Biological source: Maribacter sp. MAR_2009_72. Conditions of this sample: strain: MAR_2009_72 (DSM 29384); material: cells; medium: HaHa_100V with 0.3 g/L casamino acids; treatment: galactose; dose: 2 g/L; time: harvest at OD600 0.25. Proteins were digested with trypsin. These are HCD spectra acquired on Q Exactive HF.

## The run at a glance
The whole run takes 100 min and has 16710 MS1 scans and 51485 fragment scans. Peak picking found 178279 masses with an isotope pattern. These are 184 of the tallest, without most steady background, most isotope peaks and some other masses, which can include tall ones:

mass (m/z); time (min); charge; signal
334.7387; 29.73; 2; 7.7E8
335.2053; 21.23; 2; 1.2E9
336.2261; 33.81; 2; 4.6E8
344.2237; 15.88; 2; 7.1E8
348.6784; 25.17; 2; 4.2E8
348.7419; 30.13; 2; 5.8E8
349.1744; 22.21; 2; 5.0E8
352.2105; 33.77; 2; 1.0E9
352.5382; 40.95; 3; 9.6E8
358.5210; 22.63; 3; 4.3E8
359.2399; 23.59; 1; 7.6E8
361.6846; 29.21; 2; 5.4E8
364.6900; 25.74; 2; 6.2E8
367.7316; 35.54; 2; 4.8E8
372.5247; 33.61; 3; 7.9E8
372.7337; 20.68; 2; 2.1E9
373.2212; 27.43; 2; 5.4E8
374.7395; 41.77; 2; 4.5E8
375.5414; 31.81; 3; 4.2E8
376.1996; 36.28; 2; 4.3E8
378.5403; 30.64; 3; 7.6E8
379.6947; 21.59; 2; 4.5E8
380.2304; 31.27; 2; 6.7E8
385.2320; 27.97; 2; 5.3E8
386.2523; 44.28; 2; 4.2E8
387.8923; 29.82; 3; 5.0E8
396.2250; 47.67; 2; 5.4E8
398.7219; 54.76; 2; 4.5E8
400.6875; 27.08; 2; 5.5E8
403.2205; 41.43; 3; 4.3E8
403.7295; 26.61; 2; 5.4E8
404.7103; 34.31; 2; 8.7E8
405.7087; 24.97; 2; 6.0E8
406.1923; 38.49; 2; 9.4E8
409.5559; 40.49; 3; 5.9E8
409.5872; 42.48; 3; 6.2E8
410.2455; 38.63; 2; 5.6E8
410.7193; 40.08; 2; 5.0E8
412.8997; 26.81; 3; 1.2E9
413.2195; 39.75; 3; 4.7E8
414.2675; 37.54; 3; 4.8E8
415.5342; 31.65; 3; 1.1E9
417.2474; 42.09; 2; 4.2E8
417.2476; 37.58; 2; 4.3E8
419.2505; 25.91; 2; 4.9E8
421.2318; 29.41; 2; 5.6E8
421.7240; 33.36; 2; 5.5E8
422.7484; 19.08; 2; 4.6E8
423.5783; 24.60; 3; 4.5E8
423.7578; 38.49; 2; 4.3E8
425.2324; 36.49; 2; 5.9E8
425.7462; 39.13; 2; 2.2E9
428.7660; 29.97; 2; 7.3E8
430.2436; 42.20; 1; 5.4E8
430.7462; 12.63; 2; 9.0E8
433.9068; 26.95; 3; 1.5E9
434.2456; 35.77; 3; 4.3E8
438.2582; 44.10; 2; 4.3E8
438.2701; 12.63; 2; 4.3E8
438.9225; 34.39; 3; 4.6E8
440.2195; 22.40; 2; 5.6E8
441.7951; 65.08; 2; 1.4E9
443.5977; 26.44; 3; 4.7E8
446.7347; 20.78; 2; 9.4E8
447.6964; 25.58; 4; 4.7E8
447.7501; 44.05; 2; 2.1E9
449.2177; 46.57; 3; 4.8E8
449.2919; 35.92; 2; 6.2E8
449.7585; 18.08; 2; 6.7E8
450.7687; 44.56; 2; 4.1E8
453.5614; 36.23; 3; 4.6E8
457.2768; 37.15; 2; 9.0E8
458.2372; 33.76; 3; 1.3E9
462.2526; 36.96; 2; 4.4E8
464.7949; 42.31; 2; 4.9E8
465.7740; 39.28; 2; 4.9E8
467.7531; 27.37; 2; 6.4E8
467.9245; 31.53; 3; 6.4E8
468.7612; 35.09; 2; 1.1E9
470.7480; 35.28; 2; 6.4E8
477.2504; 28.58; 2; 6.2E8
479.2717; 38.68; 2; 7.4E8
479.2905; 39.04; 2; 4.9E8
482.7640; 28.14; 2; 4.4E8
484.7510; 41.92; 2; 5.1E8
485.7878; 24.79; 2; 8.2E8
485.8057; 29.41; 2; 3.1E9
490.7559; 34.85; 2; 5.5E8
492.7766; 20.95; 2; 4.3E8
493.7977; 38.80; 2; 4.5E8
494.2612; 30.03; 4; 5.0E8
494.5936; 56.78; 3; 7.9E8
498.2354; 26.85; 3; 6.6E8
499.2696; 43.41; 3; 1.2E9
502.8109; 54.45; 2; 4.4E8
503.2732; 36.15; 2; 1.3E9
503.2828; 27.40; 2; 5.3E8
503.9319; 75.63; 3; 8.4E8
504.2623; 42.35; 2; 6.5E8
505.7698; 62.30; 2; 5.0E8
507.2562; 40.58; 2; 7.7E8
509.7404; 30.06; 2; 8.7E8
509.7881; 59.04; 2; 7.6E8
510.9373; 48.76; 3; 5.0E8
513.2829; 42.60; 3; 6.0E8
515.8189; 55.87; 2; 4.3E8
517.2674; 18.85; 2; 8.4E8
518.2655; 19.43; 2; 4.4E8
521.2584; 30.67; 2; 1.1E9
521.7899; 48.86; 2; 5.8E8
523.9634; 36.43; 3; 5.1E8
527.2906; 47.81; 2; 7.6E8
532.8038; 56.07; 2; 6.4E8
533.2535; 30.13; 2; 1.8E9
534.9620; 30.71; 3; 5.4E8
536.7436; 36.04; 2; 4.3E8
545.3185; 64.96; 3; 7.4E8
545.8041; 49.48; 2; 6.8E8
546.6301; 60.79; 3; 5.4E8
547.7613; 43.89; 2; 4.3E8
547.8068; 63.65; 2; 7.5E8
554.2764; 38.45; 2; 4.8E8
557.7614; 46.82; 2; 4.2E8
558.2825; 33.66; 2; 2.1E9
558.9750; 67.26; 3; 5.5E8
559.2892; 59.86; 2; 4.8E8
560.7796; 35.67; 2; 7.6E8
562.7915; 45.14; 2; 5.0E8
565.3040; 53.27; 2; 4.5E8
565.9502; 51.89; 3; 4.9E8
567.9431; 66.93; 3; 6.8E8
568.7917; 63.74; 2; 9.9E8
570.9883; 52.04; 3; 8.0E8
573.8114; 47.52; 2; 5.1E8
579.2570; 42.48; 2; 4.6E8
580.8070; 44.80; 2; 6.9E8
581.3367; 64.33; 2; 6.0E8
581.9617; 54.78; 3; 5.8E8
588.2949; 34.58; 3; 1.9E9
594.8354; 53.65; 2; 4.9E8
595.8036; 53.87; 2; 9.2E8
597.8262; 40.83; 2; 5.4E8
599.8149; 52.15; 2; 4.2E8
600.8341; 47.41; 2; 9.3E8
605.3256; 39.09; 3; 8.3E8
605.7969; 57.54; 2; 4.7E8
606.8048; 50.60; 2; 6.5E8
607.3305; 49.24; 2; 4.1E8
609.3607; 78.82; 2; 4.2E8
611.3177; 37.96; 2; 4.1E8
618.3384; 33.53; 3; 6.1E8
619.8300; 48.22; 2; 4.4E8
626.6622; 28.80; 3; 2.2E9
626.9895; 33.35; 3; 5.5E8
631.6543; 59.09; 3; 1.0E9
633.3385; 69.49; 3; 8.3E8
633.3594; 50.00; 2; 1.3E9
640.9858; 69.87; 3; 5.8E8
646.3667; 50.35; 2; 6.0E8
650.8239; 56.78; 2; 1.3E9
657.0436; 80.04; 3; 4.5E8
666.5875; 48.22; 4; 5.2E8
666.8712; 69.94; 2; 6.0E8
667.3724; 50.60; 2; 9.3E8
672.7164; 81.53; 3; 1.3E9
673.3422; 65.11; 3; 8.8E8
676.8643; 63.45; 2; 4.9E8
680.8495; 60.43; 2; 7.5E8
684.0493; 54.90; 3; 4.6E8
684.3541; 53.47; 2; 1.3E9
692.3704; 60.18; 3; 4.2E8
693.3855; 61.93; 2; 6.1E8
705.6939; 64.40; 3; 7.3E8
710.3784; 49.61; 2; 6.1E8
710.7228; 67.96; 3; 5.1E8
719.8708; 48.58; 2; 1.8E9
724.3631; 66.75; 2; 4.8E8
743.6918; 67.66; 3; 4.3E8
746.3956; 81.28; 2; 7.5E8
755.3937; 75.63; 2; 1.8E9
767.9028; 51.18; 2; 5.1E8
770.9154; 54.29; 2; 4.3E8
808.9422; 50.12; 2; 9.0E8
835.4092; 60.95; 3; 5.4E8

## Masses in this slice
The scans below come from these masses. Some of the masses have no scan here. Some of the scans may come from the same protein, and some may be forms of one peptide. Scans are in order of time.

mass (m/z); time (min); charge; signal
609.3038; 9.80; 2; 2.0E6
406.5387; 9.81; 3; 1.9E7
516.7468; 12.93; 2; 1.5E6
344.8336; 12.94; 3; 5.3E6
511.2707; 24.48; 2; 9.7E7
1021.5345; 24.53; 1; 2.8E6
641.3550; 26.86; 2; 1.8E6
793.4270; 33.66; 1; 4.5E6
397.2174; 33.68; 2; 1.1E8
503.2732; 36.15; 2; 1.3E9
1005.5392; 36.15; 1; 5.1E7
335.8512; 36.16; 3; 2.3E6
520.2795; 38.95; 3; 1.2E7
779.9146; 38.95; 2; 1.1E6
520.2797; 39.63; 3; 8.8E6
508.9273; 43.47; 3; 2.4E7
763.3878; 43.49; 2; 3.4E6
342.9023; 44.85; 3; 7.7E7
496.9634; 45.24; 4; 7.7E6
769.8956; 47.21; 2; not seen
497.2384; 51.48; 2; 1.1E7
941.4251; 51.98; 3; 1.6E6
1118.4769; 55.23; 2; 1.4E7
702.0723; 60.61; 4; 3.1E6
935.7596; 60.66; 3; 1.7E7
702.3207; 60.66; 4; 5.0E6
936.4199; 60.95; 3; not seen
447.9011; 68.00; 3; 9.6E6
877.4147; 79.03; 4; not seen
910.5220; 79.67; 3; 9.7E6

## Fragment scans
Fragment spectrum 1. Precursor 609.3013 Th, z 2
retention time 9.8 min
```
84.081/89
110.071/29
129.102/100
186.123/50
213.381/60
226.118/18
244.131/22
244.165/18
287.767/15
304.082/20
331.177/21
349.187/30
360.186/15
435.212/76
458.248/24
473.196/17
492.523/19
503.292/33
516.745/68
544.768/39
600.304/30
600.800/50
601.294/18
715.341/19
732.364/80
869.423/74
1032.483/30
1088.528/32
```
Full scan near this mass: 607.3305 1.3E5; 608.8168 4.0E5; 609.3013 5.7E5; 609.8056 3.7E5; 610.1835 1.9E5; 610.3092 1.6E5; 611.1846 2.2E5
Interpretation: GKYHNDLNTR
Assignment confidence: strong
Matched peaks:
ion	m/z
K-NH3 immonium	84.08
H immonium	110.07
b2	186.12
b3-H2O	331.18
b3	349.19
y7^2	435.21
y4	503.29
y8^2	516.75
precursor-H2O^2	600.30
y5-NH3	601.29
y6-NH3	715.34
y6	732.36
y7	869.42
y8	1032.48

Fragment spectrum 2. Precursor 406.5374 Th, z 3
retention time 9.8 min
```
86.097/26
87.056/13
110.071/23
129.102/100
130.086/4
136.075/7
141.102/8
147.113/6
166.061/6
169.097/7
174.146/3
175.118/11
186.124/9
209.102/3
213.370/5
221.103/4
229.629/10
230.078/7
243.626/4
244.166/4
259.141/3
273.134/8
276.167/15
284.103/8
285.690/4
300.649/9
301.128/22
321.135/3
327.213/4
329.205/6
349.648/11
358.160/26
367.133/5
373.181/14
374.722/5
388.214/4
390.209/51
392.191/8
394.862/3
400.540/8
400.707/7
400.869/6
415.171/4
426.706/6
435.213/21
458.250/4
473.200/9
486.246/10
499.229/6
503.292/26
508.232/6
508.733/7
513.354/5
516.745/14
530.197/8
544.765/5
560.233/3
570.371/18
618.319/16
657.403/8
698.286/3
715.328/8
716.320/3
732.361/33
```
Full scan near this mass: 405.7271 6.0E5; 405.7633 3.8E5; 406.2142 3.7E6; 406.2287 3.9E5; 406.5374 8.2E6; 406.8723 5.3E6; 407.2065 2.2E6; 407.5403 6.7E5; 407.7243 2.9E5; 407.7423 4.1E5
Same neutral mass as scan 1, in a different charge state and at about the same time. The peaks in common include scan 1's b2, y4, y6, y7^2 and y8^2.
Interpretation: GKYHNDLNTR
Assignment confidence: very strong
Matched peaks:
ion	m/z
L/I immonium	86.10
N immonium	87.06
H immonium	110.07
Y immonium	136.08
b2-NH3	169.10
y1	175.12
b2	186.12
int. ND	230.08
b4^2	243.63
y2-NH3	259.14
int. YH-CO	273.13
y2	276.17
b5^2	300.65
int. YH	301.13
b6-NH3^2	349.65
b6^2	358.16
int. HND	367.13
y3-NH3	373.18
y3	390.21
int. YHN	415.17
y7-NH3^2	426.71
y7^2	435.21
a4	458.25
b4	486.25
y4	503.29
y8-NH3^2	508.23
y8-NH3^2+i	508.73
y8^2	516.75
int. YHND	530.20
y5	618.32
b6-NH3	698.29
y6	732.36

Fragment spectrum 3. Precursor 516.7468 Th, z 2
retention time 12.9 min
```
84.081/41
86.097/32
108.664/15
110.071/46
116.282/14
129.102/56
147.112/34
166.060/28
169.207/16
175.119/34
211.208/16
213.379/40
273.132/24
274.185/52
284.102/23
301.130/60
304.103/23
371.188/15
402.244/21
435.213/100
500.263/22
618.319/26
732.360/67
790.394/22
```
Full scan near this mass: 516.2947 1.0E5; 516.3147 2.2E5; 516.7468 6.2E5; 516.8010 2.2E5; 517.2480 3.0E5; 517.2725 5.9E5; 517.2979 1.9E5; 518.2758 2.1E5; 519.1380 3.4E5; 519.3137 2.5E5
Against scan 2, this peptide measures about 185.11 Da lighter. Shared peaks include scan 2's y1, y5, y6 and y7^2. Moved by the same mass: scan 2's b4 to 301.13 (b2 here).
Interpretation: YHNDLNTR
Assignment confidence: strong
Matched peaks:
ion	m/z
L/I immonium	86.10
H immonium	110.07
y1	175.12
a2	273.13
b2	301.13
y7^2	435.21
y5	618.32
y6	732.36

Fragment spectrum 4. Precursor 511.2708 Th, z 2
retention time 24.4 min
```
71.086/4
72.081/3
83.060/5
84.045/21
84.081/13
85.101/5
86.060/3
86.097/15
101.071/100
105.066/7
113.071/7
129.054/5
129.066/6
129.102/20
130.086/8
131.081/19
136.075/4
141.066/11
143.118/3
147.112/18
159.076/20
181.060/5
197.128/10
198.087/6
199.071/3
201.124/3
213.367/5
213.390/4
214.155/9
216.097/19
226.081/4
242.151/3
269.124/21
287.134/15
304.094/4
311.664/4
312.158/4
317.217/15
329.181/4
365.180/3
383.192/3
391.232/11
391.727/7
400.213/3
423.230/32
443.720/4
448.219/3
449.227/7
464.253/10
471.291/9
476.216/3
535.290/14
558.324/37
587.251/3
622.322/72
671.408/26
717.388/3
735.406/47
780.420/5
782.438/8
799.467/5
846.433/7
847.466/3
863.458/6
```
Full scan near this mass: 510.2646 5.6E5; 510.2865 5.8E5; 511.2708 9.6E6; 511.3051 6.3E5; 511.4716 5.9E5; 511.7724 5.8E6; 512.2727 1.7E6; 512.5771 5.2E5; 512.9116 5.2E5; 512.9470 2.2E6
Interpretation: ASQLSAM(+15.99)GLK
Assignment confidence: very strong
Matched peaks:
ion	m/z
Q-NH3 immonium	84.05
K-NH3 immonium	84.08
L/I immonium	86.10
Q immonium	101.07
y1-H2O	129.10
y1-NH3	130.09
a2	131.08
b2-H2O	141.07
y1	147.11
b2	159.08
int. SQ-H2O	198.09
int. LS	201.12
int. QL-CO	214.16
int. SQ	216.10
int. QL	242.15
b3-H2O	269.12
b3	287.13
y6^2	311.66
y3	317.22
int. SQL	329.18
b4-NH3	383.19
y8-H2O^2	423.23
y4	464.25
y5-CH4SO	471.29
y5	535.29
y6-CH4SO	558.32
y6	622.32
y7-CH4SO	671.41
y7-H2O	717.39
y7	735.41
y8-CH4SO	799.47
y8-NH3	846.43
y8	863.46

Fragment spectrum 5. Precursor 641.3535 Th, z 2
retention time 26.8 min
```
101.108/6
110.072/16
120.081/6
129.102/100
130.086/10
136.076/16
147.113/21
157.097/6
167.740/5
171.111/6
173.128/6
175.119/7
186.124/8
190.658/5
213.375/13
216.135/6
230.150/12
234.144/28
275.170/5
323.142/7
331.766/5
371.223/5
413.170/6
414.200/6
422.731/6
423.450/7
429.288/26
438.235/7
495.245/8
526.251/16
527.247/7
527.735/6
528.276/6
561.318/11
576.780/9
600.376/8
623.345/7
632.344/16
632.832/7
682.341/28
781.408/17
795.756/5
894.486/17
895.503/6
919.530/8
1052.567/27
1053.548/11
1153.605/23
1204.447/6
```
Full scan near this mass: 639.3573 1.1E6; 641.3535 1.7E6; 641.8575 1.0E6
Interpretation: KTSALVGVYESK
Assignment confidence: very strong
Matched peaks:
ion	m/z
a1	101.11
y1-H2O	129.10
y1-NH3	130.09
Y immonium	136.08
y1	147.11
int. VG	157.10
y2-H2O	216.14
b2	230.15
y2	234.14
y4	526.25
b6	600.38
precursor-H2O^2	632.34
precursor-NH3^2	632.83
y6	682.34
y7	781.41
y8	894.49
b9	919.53
y10	1052.57
y11	1153.61

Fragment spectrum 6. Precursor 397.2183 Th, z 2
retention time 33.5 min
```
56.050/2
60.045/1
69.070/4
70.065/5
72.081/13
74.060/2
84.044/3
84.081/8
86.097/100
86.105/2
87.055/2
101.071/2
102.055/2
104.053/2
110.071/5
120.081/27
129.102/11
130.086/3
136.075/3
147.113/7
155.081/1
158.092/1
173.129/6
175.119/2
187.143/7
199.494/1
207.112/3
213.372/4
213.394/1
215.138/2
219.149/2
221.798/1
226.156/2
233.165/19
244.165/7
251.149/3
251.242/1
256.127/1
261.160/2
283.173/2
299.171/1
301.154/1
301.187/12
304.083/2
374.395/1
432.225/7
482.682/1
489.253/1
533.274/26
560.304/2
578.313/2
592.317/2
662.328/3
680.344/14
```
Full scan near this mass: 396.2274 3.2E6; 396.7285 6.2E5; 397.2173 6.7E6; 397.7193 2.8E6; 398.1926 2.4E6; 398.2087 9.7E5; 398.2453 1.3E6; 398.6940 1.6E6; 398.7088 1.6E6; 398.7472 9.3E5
Interpretation: IFTMGPK
Assignment confidence: very strong
Matched peaks:
ion	m/z
P immonium	70.07
T immonium	74.06
K-NH3 immonium	84.08
L/I immonium	86.10
M immonium	104.05
F immonium	120.08
y1-H2O	129.10
y1-NH3	130.09
y1	147.11
int. GP	155.08
y2-H2O	226.16
a2	233.17
y2	244.17
b2	261.16
y3	301.19
y4	432.23
y5	533.27
y6-H2O	662.33
y6	680.34

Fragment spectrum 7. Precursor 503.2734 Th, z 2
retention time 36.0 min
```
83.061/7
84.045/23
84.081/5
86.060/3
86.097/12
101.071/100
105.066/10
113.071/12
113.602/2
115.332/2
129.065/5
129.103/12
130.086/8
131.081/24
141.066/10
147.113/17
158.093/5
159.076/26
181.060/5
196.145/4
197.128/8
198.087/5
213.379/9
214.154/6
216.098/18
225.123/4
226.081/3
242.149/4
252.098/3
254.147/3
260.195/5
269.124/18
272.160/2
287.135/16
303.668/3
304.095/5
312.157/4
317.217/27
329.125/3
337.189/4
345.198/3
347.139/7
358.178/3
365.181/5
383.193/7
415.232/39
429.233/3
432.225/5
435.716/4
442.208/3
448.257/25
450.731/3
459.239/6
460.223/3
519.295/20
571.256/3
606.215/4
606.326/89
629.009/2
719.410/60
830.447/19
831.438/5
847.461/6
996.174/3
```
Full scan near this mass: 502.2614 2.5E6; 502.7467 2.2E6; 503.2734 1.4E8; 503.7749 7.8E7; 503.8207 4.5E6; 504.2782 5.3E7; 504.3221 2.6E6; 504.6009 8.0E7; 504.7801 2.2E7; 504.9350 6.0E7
Relative to scan 4, this peptide measures about 15.99 Da lighter. The peaks in common include scan 4's b2, b3, y1 and y3. Shifted by that mass, divided by the ion's charge: scan 4's y4 to 448.26, y5 to 519.30, y6 to 606.33, y6^2 to 303.67, y7 to 719.41.
Interpretation: ASQLSAMGLK
Assignment confidence: very strong
Matched peaks:
ion	m/z
Q-NH3 immonium	84.05
K-NH3 immonium	84.08
L/I immonium	86.10
Q immonium	101.07
y1-H2O	129.10
y1-NH3	130.09
a2	131.08
b2-H2O	141.07
y1	147.11
b2	159.08
int. SQ-H2O	198.09
int. QL-CO	214.15
int. SQ	216.10
int. QL	242.15
int. LSA-H2O	254.15
y2	260.20
b3-H2O	269.12
int. LSA	272.16
b3	287.14
y6^2	303.67
y3	317.22
int. SAMG	347.14
b4-NH3	383.19
y8-H2O^2	415.23
y4	448.26
y9-NH3^2	459.24
y5	519.30
y6	606.33
y7	719.41
y8-NH3	830.45
y8	847.46

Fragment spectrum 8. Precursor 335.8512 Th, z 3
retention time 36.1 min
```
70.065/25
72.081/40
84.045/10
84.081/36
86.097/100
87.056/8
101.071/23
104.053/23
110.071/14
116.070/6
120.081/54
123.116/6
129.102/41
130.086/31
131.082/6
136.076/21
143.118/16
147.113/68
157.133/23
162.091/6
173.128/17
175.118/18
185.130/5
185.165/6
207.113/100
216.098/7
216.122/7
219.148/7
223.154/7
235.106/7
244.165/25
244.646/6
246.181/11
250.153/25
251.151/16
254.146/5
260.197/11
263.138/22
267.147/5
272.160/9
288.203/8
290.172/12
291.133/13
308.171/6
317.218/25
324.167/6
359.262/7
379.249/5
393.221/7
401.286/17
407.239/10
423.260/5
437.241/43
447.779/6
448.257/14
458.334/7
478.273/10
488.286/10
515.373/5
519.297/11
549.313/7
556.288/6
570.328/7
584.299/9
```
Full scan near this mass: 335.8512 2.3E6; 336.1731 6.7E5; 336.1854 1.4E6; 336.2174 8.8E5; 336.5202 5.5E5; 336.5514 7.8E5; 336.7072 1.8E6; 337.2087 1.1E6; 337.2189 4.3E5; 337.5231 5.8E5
The same neutral mass as scan 7, at another charge and at about the same time. Recurring here: that scan's y1, y2, y3, y4 and y5.
Interpretation: ASQLSAMGLK
Assignment confidence: very strong
Matched peaks:
ion	m/z
Q-NH3 immonium	84.05
K-NH3 immonium	84.08
L/I immonium	86.10
Q immonium	101.07
M immonium	104.05
y1-H2O	129.10
y1-NH3	130.09
a2	131.08
y1	147.11
y4-NH3^2	216.12
y2	260.20
int. LSA	272.16
y3	317.22
y4	448.26
y5	519.30

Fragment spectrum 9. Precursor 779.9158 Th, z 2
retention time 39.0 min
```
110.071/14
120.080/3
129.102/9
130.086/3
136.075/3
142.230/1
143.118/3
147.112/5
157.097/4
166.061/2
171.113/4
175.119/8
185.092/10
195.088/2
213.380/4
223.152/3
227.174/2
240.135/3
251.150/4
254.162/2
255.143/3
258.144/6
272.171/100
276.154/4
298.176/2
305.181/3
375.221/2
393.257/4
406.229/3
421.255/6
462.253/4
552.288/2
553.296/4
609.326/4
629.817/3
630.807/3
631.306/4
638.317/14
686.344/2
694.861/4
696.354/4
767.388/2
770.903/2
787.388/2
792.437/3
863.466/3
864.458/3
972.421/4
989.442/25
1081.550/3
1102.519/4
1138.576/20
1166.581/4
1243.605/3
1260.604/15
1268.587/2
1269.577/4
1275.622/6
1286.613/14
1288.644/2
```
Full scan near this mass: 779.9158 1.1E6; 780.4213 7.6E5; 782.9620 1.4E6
Interpretation: AVIHGSNLASFSVEK
Assignment confidence: very strong
Matched peaks:
ion	m/z
H immonium	110.07
F immonium	120.08
y1-H2O	129.10
y1-NH3	130.09
a2	143.12
y1	147.11
b2	171.11
y2-H2O	258.14
y2	276.15
y3	375.22
a4	393.26
b4	421.26
y4	462.25
y5	609.33
y12^2	638.32
y13-NH3^2	686.34
y13^2	694.86
y6	696.35
y7	767.39
precursor-H2O^2	770.90
b8	792.44
b9	863.47
y10	1081.55
y11	1138.58
b12-H2O	1166.58
y12	1275.62

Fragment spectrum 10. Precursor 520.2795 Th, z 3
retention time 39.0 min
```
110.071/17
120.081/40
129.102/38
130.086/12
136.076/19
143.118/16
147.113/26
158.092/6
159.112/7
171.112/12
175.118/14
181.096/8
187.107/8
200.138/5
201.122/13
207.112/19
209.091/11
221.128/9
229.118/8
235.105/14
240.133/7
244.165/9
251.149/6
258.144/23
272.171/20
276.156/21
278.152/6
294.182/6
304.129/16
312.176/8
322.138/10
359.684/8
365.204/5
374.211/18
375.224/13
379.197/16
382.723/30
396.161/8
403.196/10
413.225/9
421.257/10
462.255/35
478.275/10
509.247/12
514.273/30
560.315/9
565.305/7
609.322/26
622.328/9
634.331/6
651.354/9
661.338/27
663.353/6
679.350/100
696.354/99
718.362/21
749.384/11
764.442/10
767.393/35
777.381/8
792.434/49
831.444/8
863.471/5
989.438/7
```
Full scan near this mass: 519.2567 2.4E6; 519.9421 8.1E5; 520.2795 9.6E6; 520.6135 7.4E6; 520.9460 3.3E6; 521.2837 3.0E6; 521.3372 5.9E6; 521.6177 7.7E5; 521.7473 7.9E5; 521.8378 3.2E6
Same neutral mass as scan 9, in a different charge state and at about the same time. Shared peaks include scan 9's b9, y1, y2, y3, y4, y5, y6 and y7.
Interpretation: AVIHGSNLASFSVEK
Assignment confidence: very strong
Matched peaks:
ion	m/z
H immonium	110.07
F immonium	120.08
y1-H2O	129.10
y1-NH3	130.09
a2	143.12
y1	147.11
int. SV-CO	159.11
b2	171.11
int. SV	187.11
int. VE-CO	201.12
int. SF-CO	207.11
int. VE	229.12
int. SF	235.11
int. IH	251.15
y2-H2O	258.14
y2	276.16
int. SFS-H2O	304.13
int. SFS	322.14
y3	375.22
int. HGSN	396.16
b4	421.26
y4	462.26
b5	478.28
precursor-H2O^3	514.27
b6	565.31
y5	609.32
a7	651.35
b7-H2O	661.34
b7	679.35
y6	696.35
y7-H2O	749.38
a8	764.44
y7	767.39
b8	792.43
b9	863.47

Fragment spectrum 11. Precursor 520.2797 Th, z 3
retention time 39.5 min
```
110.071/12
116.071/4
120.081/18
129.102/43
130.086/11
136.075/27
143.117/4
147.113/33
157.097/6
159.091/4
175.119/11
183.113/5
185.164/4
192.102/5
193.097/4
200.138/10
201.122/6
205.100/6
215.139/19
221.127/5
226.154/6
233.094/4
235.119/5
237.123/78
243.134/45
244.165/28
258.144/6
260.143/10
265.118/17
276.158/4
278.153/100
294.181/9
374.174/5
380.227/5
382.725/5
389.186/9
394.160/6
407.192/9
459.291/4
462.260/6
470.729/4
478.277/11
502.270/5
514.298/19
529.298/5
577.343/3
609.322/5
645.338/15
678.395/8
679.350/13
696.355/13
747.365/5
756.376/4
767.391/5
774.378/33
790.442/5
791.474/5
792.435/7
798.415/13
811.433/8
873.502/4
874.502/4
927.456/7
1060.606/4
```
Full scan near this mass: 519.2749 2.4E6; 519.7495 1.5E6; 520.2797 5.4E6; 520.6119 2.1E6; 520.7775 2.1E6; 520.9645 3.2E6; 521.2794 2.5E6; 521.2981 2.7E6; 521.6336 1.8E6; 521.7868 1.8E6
Same neutral mass as scan 9, at another charge. Recurring here: that scan's b8, y1, y2, y4, y5, y6 and y7.
Interpretation: AVIHGSNLASFSVEK
Assignment confidence: very strong
Matched peaks:
ion	m/z
H immonium	110.07
F immonium	120.08
y1-H2O	129.10
y1-NH3	130.09
a2	143.12
y1	147.11
y2-H2O	258.14
y2	276.16
y4	462.26
b5	478.28
y5	609.32
b7	679.35
y6	696.36
y7	767.39
b8	792.44

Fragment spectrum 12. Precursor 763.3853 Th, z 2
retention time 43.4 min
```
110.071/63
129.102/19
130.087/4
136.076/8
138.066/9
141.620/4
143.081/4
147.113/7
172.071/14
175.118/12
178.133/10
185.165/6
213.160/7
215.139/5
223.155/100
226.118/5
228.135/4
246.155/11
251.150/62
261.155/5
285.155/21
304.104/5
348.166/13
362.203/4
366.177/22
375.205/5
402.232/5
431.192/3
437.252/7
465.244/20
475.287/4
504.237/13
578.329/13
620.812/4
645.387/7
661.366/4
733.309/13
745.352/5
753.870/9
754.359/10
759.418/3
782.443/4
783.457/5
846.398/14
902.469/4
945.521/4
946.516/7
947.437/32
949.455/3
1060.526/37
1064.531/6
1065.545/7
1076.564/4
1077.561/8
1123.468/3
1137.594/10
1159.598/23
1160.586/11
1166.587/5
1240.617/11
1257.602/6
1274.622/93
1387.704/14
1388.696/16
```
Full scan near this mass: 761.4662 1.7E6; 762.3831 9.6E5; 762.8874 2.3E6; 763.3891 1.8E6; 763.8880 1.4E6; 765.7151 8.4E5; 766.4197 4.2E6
Interpretation: HIDVLTINDEEAR selected as M+1
Assignment confidence: strong
Other possibilities: HIDVITINDEEAR selected as M+1 - very weak
Matched peaks (top candidate):
ion	m/z
H immonium	110.07
y1	175.12
int. VL-CO	185.17
int. VL	213.16
int. LT	215.14
a2	223.16
int. IN	228.14
y2	246.16
b2	251.15
b3-H2O	348.17
b3	366.18
a4	437.25
b4	465.24
y4	504.24
b5	578.33
b6-H2O	661.37
y6	733.31
y7	846.40
y8	947.44
y9	1060.53
y10	1159.60
y11-NH3	1257.60
y11	1274.62
y12	1387.70
y12+i	1388.70

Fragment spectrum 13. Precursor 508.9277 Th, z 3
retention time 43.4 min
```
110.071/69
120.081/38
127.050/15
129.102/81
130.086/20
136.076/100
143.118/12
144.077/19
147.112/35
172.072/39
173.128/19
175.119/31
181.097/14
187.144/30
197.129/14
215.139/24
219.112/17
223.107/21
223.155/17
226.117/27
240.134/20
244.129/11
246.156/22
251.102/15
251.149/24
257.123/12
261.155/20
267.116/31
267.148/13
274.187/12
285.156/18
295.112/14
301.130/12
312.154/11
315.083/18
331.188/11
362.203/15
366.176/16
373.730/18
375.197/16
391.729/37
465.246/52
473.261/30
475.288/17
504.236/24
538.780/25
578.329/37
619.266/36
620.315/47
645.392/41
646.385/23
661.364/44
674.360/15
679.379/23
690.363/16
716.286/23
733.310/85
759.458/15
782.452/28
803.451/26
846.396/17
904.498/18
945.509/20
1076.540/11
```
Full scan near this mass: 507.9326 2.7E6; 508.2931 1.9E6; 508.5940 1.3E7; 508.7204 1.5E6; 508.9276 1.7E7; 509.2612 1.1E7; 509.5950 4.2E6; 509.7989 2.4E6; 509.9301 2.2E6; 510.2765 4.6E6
Interpretation: HIDVITINDEEAR
Assignment confidence: weak
Other possibilities: HIDVLTINDEEAR - weak
Matched peaks (top candidate):
ion	m/z
H immonium	110.07
y1	175.12
a2	223.16
y2	246.16
b2	251.15
y5-H2O^2	301.13
b6-H2O^2	331.19
b3	366.18
y3	375.20
b4	465.25
y4	504.24
b5	578.33
y5	619.27
b6-H2O	661.36
b6	679.38
y6-NH3	716.29
y6	733.31
y7	846.40
Likely interfering peptide: NGLYMYHGILTNK (3+, m/z 508.59): y1 147.11, b2 172.07, y2 261.16, b3 285.16, y3 362.20, y4 475.29, y6 645.39, y7 782.45, y8 945.51

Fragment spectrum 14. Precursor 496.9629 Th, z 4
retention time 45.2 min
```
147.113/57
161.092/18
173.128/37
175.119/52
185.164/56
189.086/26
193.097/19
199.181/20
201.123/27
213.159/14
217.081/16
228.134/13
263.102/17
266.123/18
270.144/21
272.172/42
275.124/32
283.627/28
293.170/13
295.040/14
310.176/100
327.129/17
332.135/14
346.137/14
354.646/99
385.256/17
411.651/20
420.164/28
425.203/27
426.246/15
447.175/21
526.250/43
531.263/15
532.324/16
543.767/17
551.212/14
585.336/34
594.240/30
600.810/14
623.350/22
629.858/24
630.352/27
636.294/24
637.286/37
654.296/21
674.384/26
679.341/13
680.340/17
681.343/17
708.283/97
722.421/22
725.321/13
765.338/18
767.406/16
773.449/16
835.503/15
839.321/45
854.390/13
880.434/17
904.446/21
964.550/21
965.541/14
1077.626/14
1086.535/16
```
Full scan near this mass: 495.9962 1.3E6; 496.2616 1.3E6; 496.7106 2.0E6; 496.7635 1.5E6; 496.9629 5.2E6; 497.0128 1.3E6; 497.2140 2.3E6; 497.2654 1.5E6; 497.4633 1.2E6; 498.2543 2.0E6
Interpretation: HHDGFNMFDTQQTDYK selected as M+1
Assignment confidence: very strong
Matched peaks:
ion	m/z
y1	147.11
int. DT-CO	189.09
int. DT	217.08
int. FD	263.10
b2	275.12
y2	310.18
b6^2	354.65
b7-NH3^2	411.65
b7^2	420.16
y3	425.20
b4	447.18
y4	526.25
b9^2	551.21
b5	594.24
y5-H2O	636.29
y5-NH3	637.29
b6	708.28
y6-NH3	765.34
b7	839.32

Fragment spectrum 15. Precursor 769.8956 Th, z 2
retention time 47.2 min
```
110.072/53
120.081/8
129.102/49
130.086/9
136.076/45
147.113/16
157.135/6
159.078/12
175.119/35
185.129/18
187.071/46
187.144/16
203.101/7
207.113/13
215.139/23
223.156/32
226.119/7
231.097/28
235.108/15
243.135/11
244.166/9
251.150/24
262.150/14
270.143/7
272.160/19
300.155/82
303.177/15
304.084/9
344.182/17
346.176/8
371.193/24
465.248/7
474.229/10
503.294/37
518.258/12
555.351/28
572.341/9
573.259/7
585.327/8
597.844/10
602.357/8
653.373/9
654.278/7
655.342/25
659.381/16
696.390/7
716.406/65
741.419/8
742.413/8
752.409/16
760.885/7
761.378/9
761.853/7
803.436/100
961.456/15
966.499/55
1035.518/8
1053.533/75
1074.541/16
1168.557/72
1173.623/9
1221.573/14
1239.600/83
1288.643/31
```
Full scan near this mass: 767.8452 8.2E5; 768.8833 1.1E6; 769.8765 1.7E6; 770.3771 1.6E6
Interpretation: HIDVLTINDE(+14.02)EAR
Assignment confidence: moderate
Other possibilities: HIDVITINDE(+14.02)EAR - very weak; HIDVITINDEE(+14.02)AR - very weak
Matched peaks (top candidate):
ion	m/z
H immonium	110.07
y1	175.12
a2	223.16
b2	251.15
b4	465.25
y4	518.26
precursor-H2O^2	760.89
precursor-NH3^2	761.38
y8	961.46
y9	1074.54
y10	1173.62
y11	1288.64

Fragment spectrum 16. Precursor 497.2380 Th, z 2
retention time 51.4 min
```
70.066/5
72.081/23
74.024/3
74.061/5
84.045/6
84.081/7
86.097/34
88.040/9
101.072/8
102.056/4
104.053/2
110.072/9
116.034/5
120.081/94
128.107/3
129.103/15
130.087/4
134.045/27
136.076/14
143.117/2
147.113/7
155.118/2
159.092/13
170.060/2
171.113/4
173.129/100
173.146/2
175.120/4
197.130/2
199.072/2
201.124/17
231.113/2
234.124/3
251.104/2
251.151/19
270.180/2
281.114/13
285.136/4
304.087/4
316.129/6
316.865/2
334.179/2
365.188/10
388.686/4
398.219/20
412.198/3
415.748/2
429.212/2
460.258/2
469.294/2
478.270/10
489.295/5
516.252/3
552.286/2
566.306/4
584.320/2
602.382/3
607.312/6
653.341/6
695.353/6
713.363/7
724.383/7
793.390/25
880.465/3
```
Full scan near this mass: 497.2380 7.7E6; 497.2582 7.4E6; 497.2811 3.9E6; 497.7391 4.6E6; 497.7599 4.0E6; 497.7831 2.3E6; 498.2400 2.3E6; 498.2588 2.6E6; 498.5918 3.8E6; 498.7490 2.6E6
Interpretation: LHFVSEFD
Assignment confidence: very strong
Matched peaks:
ion	m/z
V immonium	72.08
E-H2O immonium	84.05
L/I immonium	86.10
D immonium	88.04
E immonium	102.06
H immonium	110.07
y1-H2O	116.03
F immonium	120.08
y1	134.05
b2	251.15
y2	281.11
int. HF	285.14
int. FVS	334.18
b3	398.22
b5-H2O	566.31
b5	584.32
b6-H2O	695.35
b6	713.36

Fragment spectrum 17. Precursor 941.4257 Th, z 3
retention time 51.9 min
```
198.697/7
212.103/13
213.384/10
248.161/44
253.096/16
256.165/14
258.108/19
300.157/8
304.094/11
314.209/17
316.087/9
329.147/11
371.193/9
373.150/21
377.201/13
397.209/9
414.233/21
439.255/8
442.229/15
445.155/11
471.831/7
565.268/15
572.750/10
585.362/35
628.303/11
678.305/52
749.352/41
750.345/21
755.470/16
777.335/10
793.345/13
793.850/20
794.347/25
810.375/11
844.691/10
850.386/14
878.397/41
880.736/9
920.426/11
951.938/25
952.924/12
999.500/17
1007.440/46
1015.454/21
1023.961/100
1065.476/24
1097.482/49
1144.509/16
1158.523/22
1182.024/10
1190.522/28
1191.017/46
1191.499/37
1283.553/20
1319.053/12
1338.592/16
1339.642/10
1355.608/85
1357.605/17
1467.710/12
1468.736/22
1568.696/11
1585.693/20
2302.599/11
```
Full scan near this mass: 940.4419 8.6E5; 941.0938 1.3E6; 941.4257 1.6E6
Interpretation: LAAGEWM(+15.99)GSFGLTEPNHGSNPSGMETK selected as M+1
Assignment confidence: very strong
Matched peaks:
ion	m/z
int. PN	212.10
y2	248.16
b3	256.17
int. AGE	258.11
int. AAGE	329.15
int. GEW	373.15
y3	377.20
a5	414.23
b5	442.23
y5	565.27
y11^2	572.75
b6	628.30
y13^2	678.31
y7	749.35
y15^2	793.35
y15^2+i	793.85
y15^2+2i	794.35
y17^2	878.40
y18^2	951.94
y10	1007.44
y20-NH3^2	1015.45
y20^2	1023.96
y21-CH4SO^2	1065.48
y21^2	1097.48
y11	1144.51
y22-CH4SO^2	1158.52
y22-NH3^2	1182.02
y22^2	1190.52
y22^2+i	1191.02
y24^2	1283.55
y25^2	1319.05
y13-NH3	1338.59
y13	1355.61
y15	1585.69

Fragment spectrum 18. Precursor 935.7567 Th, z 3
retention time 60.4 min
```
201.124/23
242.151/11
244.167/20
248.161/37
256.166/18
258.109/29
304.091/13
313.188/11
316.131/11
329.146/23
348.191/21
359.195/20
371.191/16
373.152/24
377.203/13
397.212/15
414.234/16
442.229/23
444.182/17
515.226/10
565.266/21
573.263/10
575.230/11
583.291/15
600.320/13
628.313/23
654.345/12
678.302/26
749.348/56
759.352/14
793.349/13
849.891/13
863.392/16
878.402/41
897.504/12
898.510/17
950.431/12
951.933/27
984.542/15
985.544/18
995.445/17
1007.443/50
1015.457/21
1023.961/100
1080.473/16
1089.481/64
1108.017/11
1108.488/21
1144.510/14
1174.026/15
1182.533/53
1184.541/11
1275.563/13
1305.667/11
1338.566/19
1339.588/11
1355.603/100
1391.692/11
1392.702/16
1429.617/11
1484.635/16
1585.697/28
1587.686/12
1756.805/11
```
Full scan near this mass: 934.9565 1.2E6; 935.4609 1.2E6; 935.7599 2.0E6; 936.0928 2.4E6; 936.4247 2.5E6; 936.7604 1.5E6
Interpretation: LAAGEWMGSFGLTEPNHGSNPSGMETK
Assignment confidence: very strong
Matched peaks:
ion	m/z
y2	248.16
b3	256.17
int. AGE	258.11
b4	313.19
int. EW	316.13
int. AAGE	329.15
y3-H2O	359.20
int. GEW	373.15
y3	377.20
a5	414.23
b5	442.23
y5	565.27
b6	628.31
y13^2	678.30
y7	749.35
b7	759.35
y15^2	793.35
y16^2	849.89
y8	863.39
y17^2	878.40
y9	950.43
y18^2	951.93
y19^2	995.45
y10	1007.44
y20-NH3^2	1015.46
y20^2	1023.96
y21-H2O^2	1080.47
y21^2	1089.48
y11	1144.51
y22-NH3^2	1174.03
y22^2	1182.53
y24^2	1275.56
y13-NH3	1338.57
y13	1355.60
y14	1484.64
y15	1585.70

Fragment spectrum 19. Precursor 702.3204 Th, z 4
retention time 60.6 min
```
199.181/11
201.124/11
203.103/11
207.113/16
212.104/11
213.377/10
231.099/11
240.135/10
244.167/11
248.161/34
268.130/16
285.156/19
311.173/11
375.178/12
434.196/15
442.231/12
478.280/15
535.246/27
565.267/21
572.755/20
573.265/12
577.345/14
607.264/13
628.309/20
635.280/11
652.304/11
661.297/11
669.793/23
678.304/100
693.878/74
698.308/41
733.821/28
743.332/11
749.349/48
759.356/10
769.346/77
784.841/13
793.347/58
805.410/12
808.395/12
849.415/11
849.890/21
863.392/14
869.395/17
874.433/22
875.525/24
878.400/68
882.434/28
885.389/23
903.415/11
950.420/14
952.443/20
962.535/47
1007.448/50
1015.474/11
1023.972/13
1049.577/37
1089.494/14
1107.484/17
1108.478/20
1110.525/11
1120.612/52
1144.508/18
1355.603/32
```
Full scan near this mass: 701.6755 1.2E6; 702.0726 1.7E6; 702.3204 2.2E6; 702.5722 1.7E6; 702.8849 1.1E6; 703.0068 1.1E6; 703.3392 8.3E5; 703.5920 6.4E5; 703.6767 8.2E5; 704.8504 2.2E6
Interpretation: LAAGEWMGSFGLTEPNHGSNPSGMETK selected as M+1
Assignment confidence: very strong
Matched peaks:
ion	m/z
int. TE-CO	203.10
int. PN	212.10
int. TE	231.10
y2	248.16
y7^2	375.18
b5	442.23
y5	565.27
y11^2	572.76
b6	628.31
y6-NH3	635.28
y6	652.30
y13-NH3^2	669.79
y13^2	678.30
y14-H2O^2	733.82
y7	749.35
b7	759.36
y15-NH3^2	784.84
y15^2	793.35
y16^2	849.89
y8	863.39
y17-H2O^2	869.40
y17^2	878.40
b9-H2O	885.39
b9	903.42
y9	950.42
y10	1007.45
y20^2	1023.97
y21^2	1089.49
b11	1107.48
b11+i	1108.48
y11	1144.51
y13	1355.60

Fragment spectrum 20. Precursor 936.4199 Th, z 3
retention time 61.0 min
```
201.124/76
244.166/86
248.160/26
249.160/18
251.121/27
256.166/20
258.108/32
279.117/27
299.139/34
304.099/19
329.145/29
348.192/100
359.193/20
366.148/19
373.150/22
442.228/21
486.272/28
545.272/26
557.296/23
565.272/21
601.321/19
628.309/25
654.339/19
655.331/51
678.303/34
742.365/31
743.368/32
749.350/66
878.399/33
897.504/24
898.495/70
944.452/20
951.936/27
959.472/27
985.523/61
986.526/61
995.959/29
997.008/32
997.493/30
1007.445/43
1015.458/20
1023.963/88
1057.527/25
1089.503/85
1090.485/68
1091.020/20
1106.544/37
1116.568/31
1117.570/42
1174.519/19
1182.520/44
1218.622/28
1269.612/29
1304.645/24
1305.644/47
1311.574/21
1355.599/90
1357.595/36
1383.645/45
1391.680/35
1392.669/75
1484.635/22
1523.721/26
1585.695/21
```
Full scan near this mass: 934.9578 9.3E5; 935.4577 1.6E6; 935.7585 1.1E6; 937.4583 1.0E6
Interpretation: LAAGEWMGSFGLTEPNHGSNPSGMETK selected as M+2
Assignment confidence: strong
Matched peaks:
ion	m/z
y2	248.16
b3	256.17
int. AGE	258.11
int. AAGE	329.15
y3-H2O	359.19
int. GEW	373.15
b5	442.23
b6	628.31
y13^2	678.30
y7	749.35
y17^2	878.40
y18^2	951.94
y10	1007.45
y20-NH3^2	1015.46
y20^2	1023.96
y22^2	1182.52
y13	1355.60
y14	1484.64
y15	1585.70

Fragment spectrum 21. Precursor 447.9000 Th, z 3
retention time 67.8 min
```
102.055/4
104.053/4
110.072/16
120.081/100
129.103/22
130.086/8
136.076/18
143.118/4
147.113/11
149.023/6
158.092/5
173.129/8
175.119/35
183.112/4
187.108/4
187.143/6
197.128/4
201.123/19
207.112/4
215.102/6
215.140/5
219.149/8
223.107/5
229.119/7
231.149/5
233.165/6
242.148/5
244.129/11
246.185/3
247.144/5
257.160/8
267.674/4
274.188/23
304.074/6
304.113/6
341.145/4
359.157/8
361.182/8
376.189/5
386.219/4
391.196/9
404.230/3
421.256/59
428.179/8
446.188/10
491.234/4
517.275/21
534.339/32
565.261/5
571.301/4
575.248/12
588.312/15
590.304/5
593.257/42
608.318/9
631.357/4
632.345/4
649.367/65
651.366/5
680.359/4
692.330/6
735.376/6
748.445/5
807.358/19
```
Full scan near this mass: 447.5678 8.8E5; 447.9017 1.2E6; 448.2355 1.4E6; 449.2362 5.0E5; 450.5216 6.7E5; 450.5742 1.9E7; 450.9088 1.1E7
Interpretation: KDDSFVDLFVR selected as M+1
Assignment confidence: very strong
Matched peaks:
ion	m/z
F immonium	120.08
y1-NH3	158.09
y1	175.12
int. VD-CO	187.11
int. DL-CO	201.12
int. VD	215.10
int. FV-CO	219.15
int. DL	229.12
b2	244.13
int. FV	247.14
y2-NH3	257.16
y4^2	267.67
y2	274.19
b3-H2O	341.15
b3	359.16
int. DLF	376.19
y3-NH3	404.23
y3	421.26
b4-H2O	428.18
b4	446.19
y4	534.34
a5	565.26
b5-H2O	575.25
b5	593.26
y5-H2O	631.36
y5-NH3	632.35
y5	649.37
b6	692.33
b7	807.36

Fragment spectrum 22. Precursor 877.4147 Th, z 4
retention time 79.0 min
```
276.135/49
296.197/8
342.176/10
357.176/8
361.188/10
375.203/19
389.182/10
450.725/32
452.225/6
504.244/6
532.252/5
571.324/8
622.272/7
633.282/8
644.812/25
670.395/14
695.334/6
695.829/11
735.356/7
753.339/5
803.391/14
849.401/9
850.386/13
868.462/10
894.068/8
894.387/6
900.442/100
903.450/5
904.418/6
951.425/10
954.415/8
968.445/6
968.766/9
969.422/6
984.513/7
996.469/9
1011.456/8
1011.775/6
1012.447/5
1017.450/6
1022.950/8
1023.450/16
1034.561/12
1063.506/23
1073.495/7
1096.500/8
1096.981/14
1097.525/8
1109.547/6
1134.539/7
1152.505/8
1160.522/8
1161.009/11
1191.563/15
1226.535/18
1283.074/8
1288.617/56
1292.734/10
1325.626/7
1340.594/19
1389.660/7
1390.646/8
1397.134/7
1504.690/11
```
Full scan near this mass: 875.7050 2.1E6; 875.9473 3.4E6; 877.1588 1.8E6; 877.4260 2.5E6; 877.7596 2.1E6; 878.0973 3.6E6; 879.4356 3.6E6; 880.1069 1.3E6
Interpretation: NLNLEQIDLMQ(+0.98)FHTWDDVWSDREEWQR selected as M+2
Assignment confidence: moderate
Other possibilities: NLNLEQIDLMQFHTWDDVWSDREEWQR selected as M+3 - very weak
Matched peaks (top candidate):
ion	m/z
b3	342.18
int. NLE	357.18
y6^2	452.23
b6-NH3	695.33
y10^2	695.83
y11^2	753.34
y20^3	894.07
y6	903.45
y14^2	954.42
y23^3	1017.45
y15^2	1022.95
y15^2+i	1023.45
y16^2	1096.50
y17-NH3^2	1152.51
y17^2	1161.01
b19-H2O^2	1191.56
y18^2	1226.54
y19^2	1283.07
y20^2	1340.59
y10	1390.65
y21^2	1397.13

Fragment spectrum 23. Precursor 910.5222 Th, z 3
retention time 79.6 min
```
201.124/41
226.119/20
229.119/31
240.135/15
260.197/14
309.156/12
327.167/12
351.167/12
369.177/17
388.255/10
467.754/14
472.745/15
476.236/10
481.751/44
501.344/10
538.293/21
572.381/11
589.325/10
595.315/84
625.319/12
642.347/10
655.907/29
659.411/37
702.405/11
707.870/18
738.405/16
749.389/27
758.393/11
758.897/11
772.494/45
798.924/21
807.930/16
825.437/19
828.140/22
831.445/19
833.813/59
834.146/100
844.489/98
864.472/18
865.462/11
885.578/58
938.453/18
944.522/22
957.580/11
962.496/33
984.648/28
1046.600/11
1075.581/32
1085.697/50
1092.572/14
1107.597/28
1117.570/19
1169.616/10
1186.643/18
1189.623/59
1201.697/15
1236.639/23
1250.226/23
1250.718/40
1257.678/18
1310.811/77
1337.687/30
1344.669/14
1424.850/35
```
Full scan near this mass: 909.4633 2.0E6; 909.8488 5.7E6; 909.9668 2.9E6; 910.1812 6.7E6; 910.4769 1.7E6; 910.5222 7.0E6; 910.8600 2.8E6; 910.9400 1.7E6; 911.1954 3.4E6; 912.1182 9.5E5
Interpretation: VEPPTLSEISHINPQTVIISALQIK selected as M+2
Assignment confidence: very strong
Matched peaks:
ion	m/z
a2	201.12
b2	229.12
y2	260.20
int. PQT-H2O	309.16
int. PQT	327.17
y3	388.26
y4	501.34
y5	572.38
int. PPTLSE	625.32
y12^2	655.91
y6	659.41
b14-NH3^2	749.39
y7	772.49
y23^3	833.81
y23^3+i	834.15
y8	885.58
y9	984.65
y10	1085.70
y22^2	1201.70
y23^2	1250.23
y23^2+i	1250.72
y12	1310.81
y13	1424.85

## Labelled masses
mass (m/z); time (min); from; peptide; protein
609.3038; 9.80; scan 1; GKYHNDLNTR; Sugar or nucleoside kinase, ribokinase family (A0A1H4KM32)
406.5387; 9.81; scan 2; GKYHNDLNTR; Sugar or nucleoside kinase, ribokinase family (A0A1H4KM32)
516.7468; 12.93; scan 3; YHNDLNTR; Sugar or nucleoside kinase, ribokinase family (A0A1H4KM32)
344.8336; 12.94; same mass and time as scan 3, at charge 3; YHNDLNTR; Sugar or nucleoside kinase, ribokinase family (A0A1H4KM32)
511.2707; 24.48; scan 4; ASQLSAM(+15.99)GLK; -
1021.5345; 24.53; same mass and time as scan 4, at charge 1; ASQLSAM(+15.99)GLK; -
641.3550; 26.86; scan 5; KTSALVGVYESK; -
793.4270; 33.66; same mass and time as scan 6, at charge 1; IFTMGPK; Sugar or nucleoside kinase, ribokinase family (A0A1H4KM32)
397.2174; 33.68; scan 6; IFTMGPK; Sugar or nucleoside kinase, ribokinase family (A0A1H4KM32)
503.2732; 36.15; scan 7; ASQLSAMGLK; -
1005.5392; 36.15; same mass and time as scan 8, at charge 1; ASQLSAMGLK; -
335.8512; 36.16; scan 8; ASQLSAMGLK; -
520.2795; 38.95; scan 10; AVIHGSNLASFSVEK; a variant or close relative of Sugar or nucleoside kinase, ribokinase family (A0A1H4KM32)
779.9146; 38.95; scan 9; AVIHGSNLASFSVEK; a variant or close relative of Sugar or nucleoside kinase, ribokinase family (A0A1H4KM32)
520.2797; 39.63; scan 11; AVIHGSNLASFSVEK; a variant or close relative of Sugar or nucleoside kinase, ribokinase family (A0A1H4KM32)
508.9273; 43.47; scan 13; HIDVITINDEEAR (I or L uncertain); Sugar or nucleoside kinase, ribokinase family (A0A1H4KM32)
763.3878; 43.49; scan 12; HIDVLTINDEEAR selected as M+1; Sugar or nucleoside kinase, ribokinase family (A0A1H4KM32)
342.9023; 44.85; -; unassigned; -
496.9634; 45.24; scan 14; HHDGFNMFDTQQTDYK selected as M+1; -
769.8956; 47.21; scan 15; HIDVLTINDE(+14.02)EAR (uncertain); Sugar or nucleoside kinase, ribokinase family (A0A1H4KM32), if the peptide is right
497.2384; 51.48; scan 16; LHFVSEFD; -
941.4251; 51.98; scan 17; LAAGEWM(+15.99)GSFGLTEPNHGSNPSGMETK selected as M+1; -
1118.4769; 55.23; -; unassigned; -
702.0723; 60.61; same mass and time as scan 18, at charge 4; LAAGEWMGSFGLTEPNHGSNPSGMETK; -
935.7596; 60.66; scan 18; LAAGEWMGSFGLTEPNHGSNPSGMETK; -
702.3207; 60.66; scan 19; LAAGEWMGSFGLTEPNHGSNPSGMETK selected as M+1; -
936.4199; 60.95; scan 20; LAAGEWMGSFGLTEPNHGSNPSGMETK selected as M+2; -
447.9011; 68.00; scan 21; KDDSFVDLFVR selected as M+1; -
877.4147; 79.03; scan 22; NLNLEQIDLMQ(+0.98)FHTWDDVWSDREEWQR selected as M+2 (uncertain); -
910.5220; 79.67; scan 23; VEPPTLSEISHINPQTVIISALQIK selected as M+2; -

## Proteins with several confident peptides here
- Scans 1, 2, 3, 6, 9, 10, 11, 12 and 13: 6 peptides of Sugar or nucleoside kinase, ribokinase family (SAMN05192540_0988, A0A1H4KM32, Maribacter dokdonensis) or of its close relatives. Scan 15 may belong here too.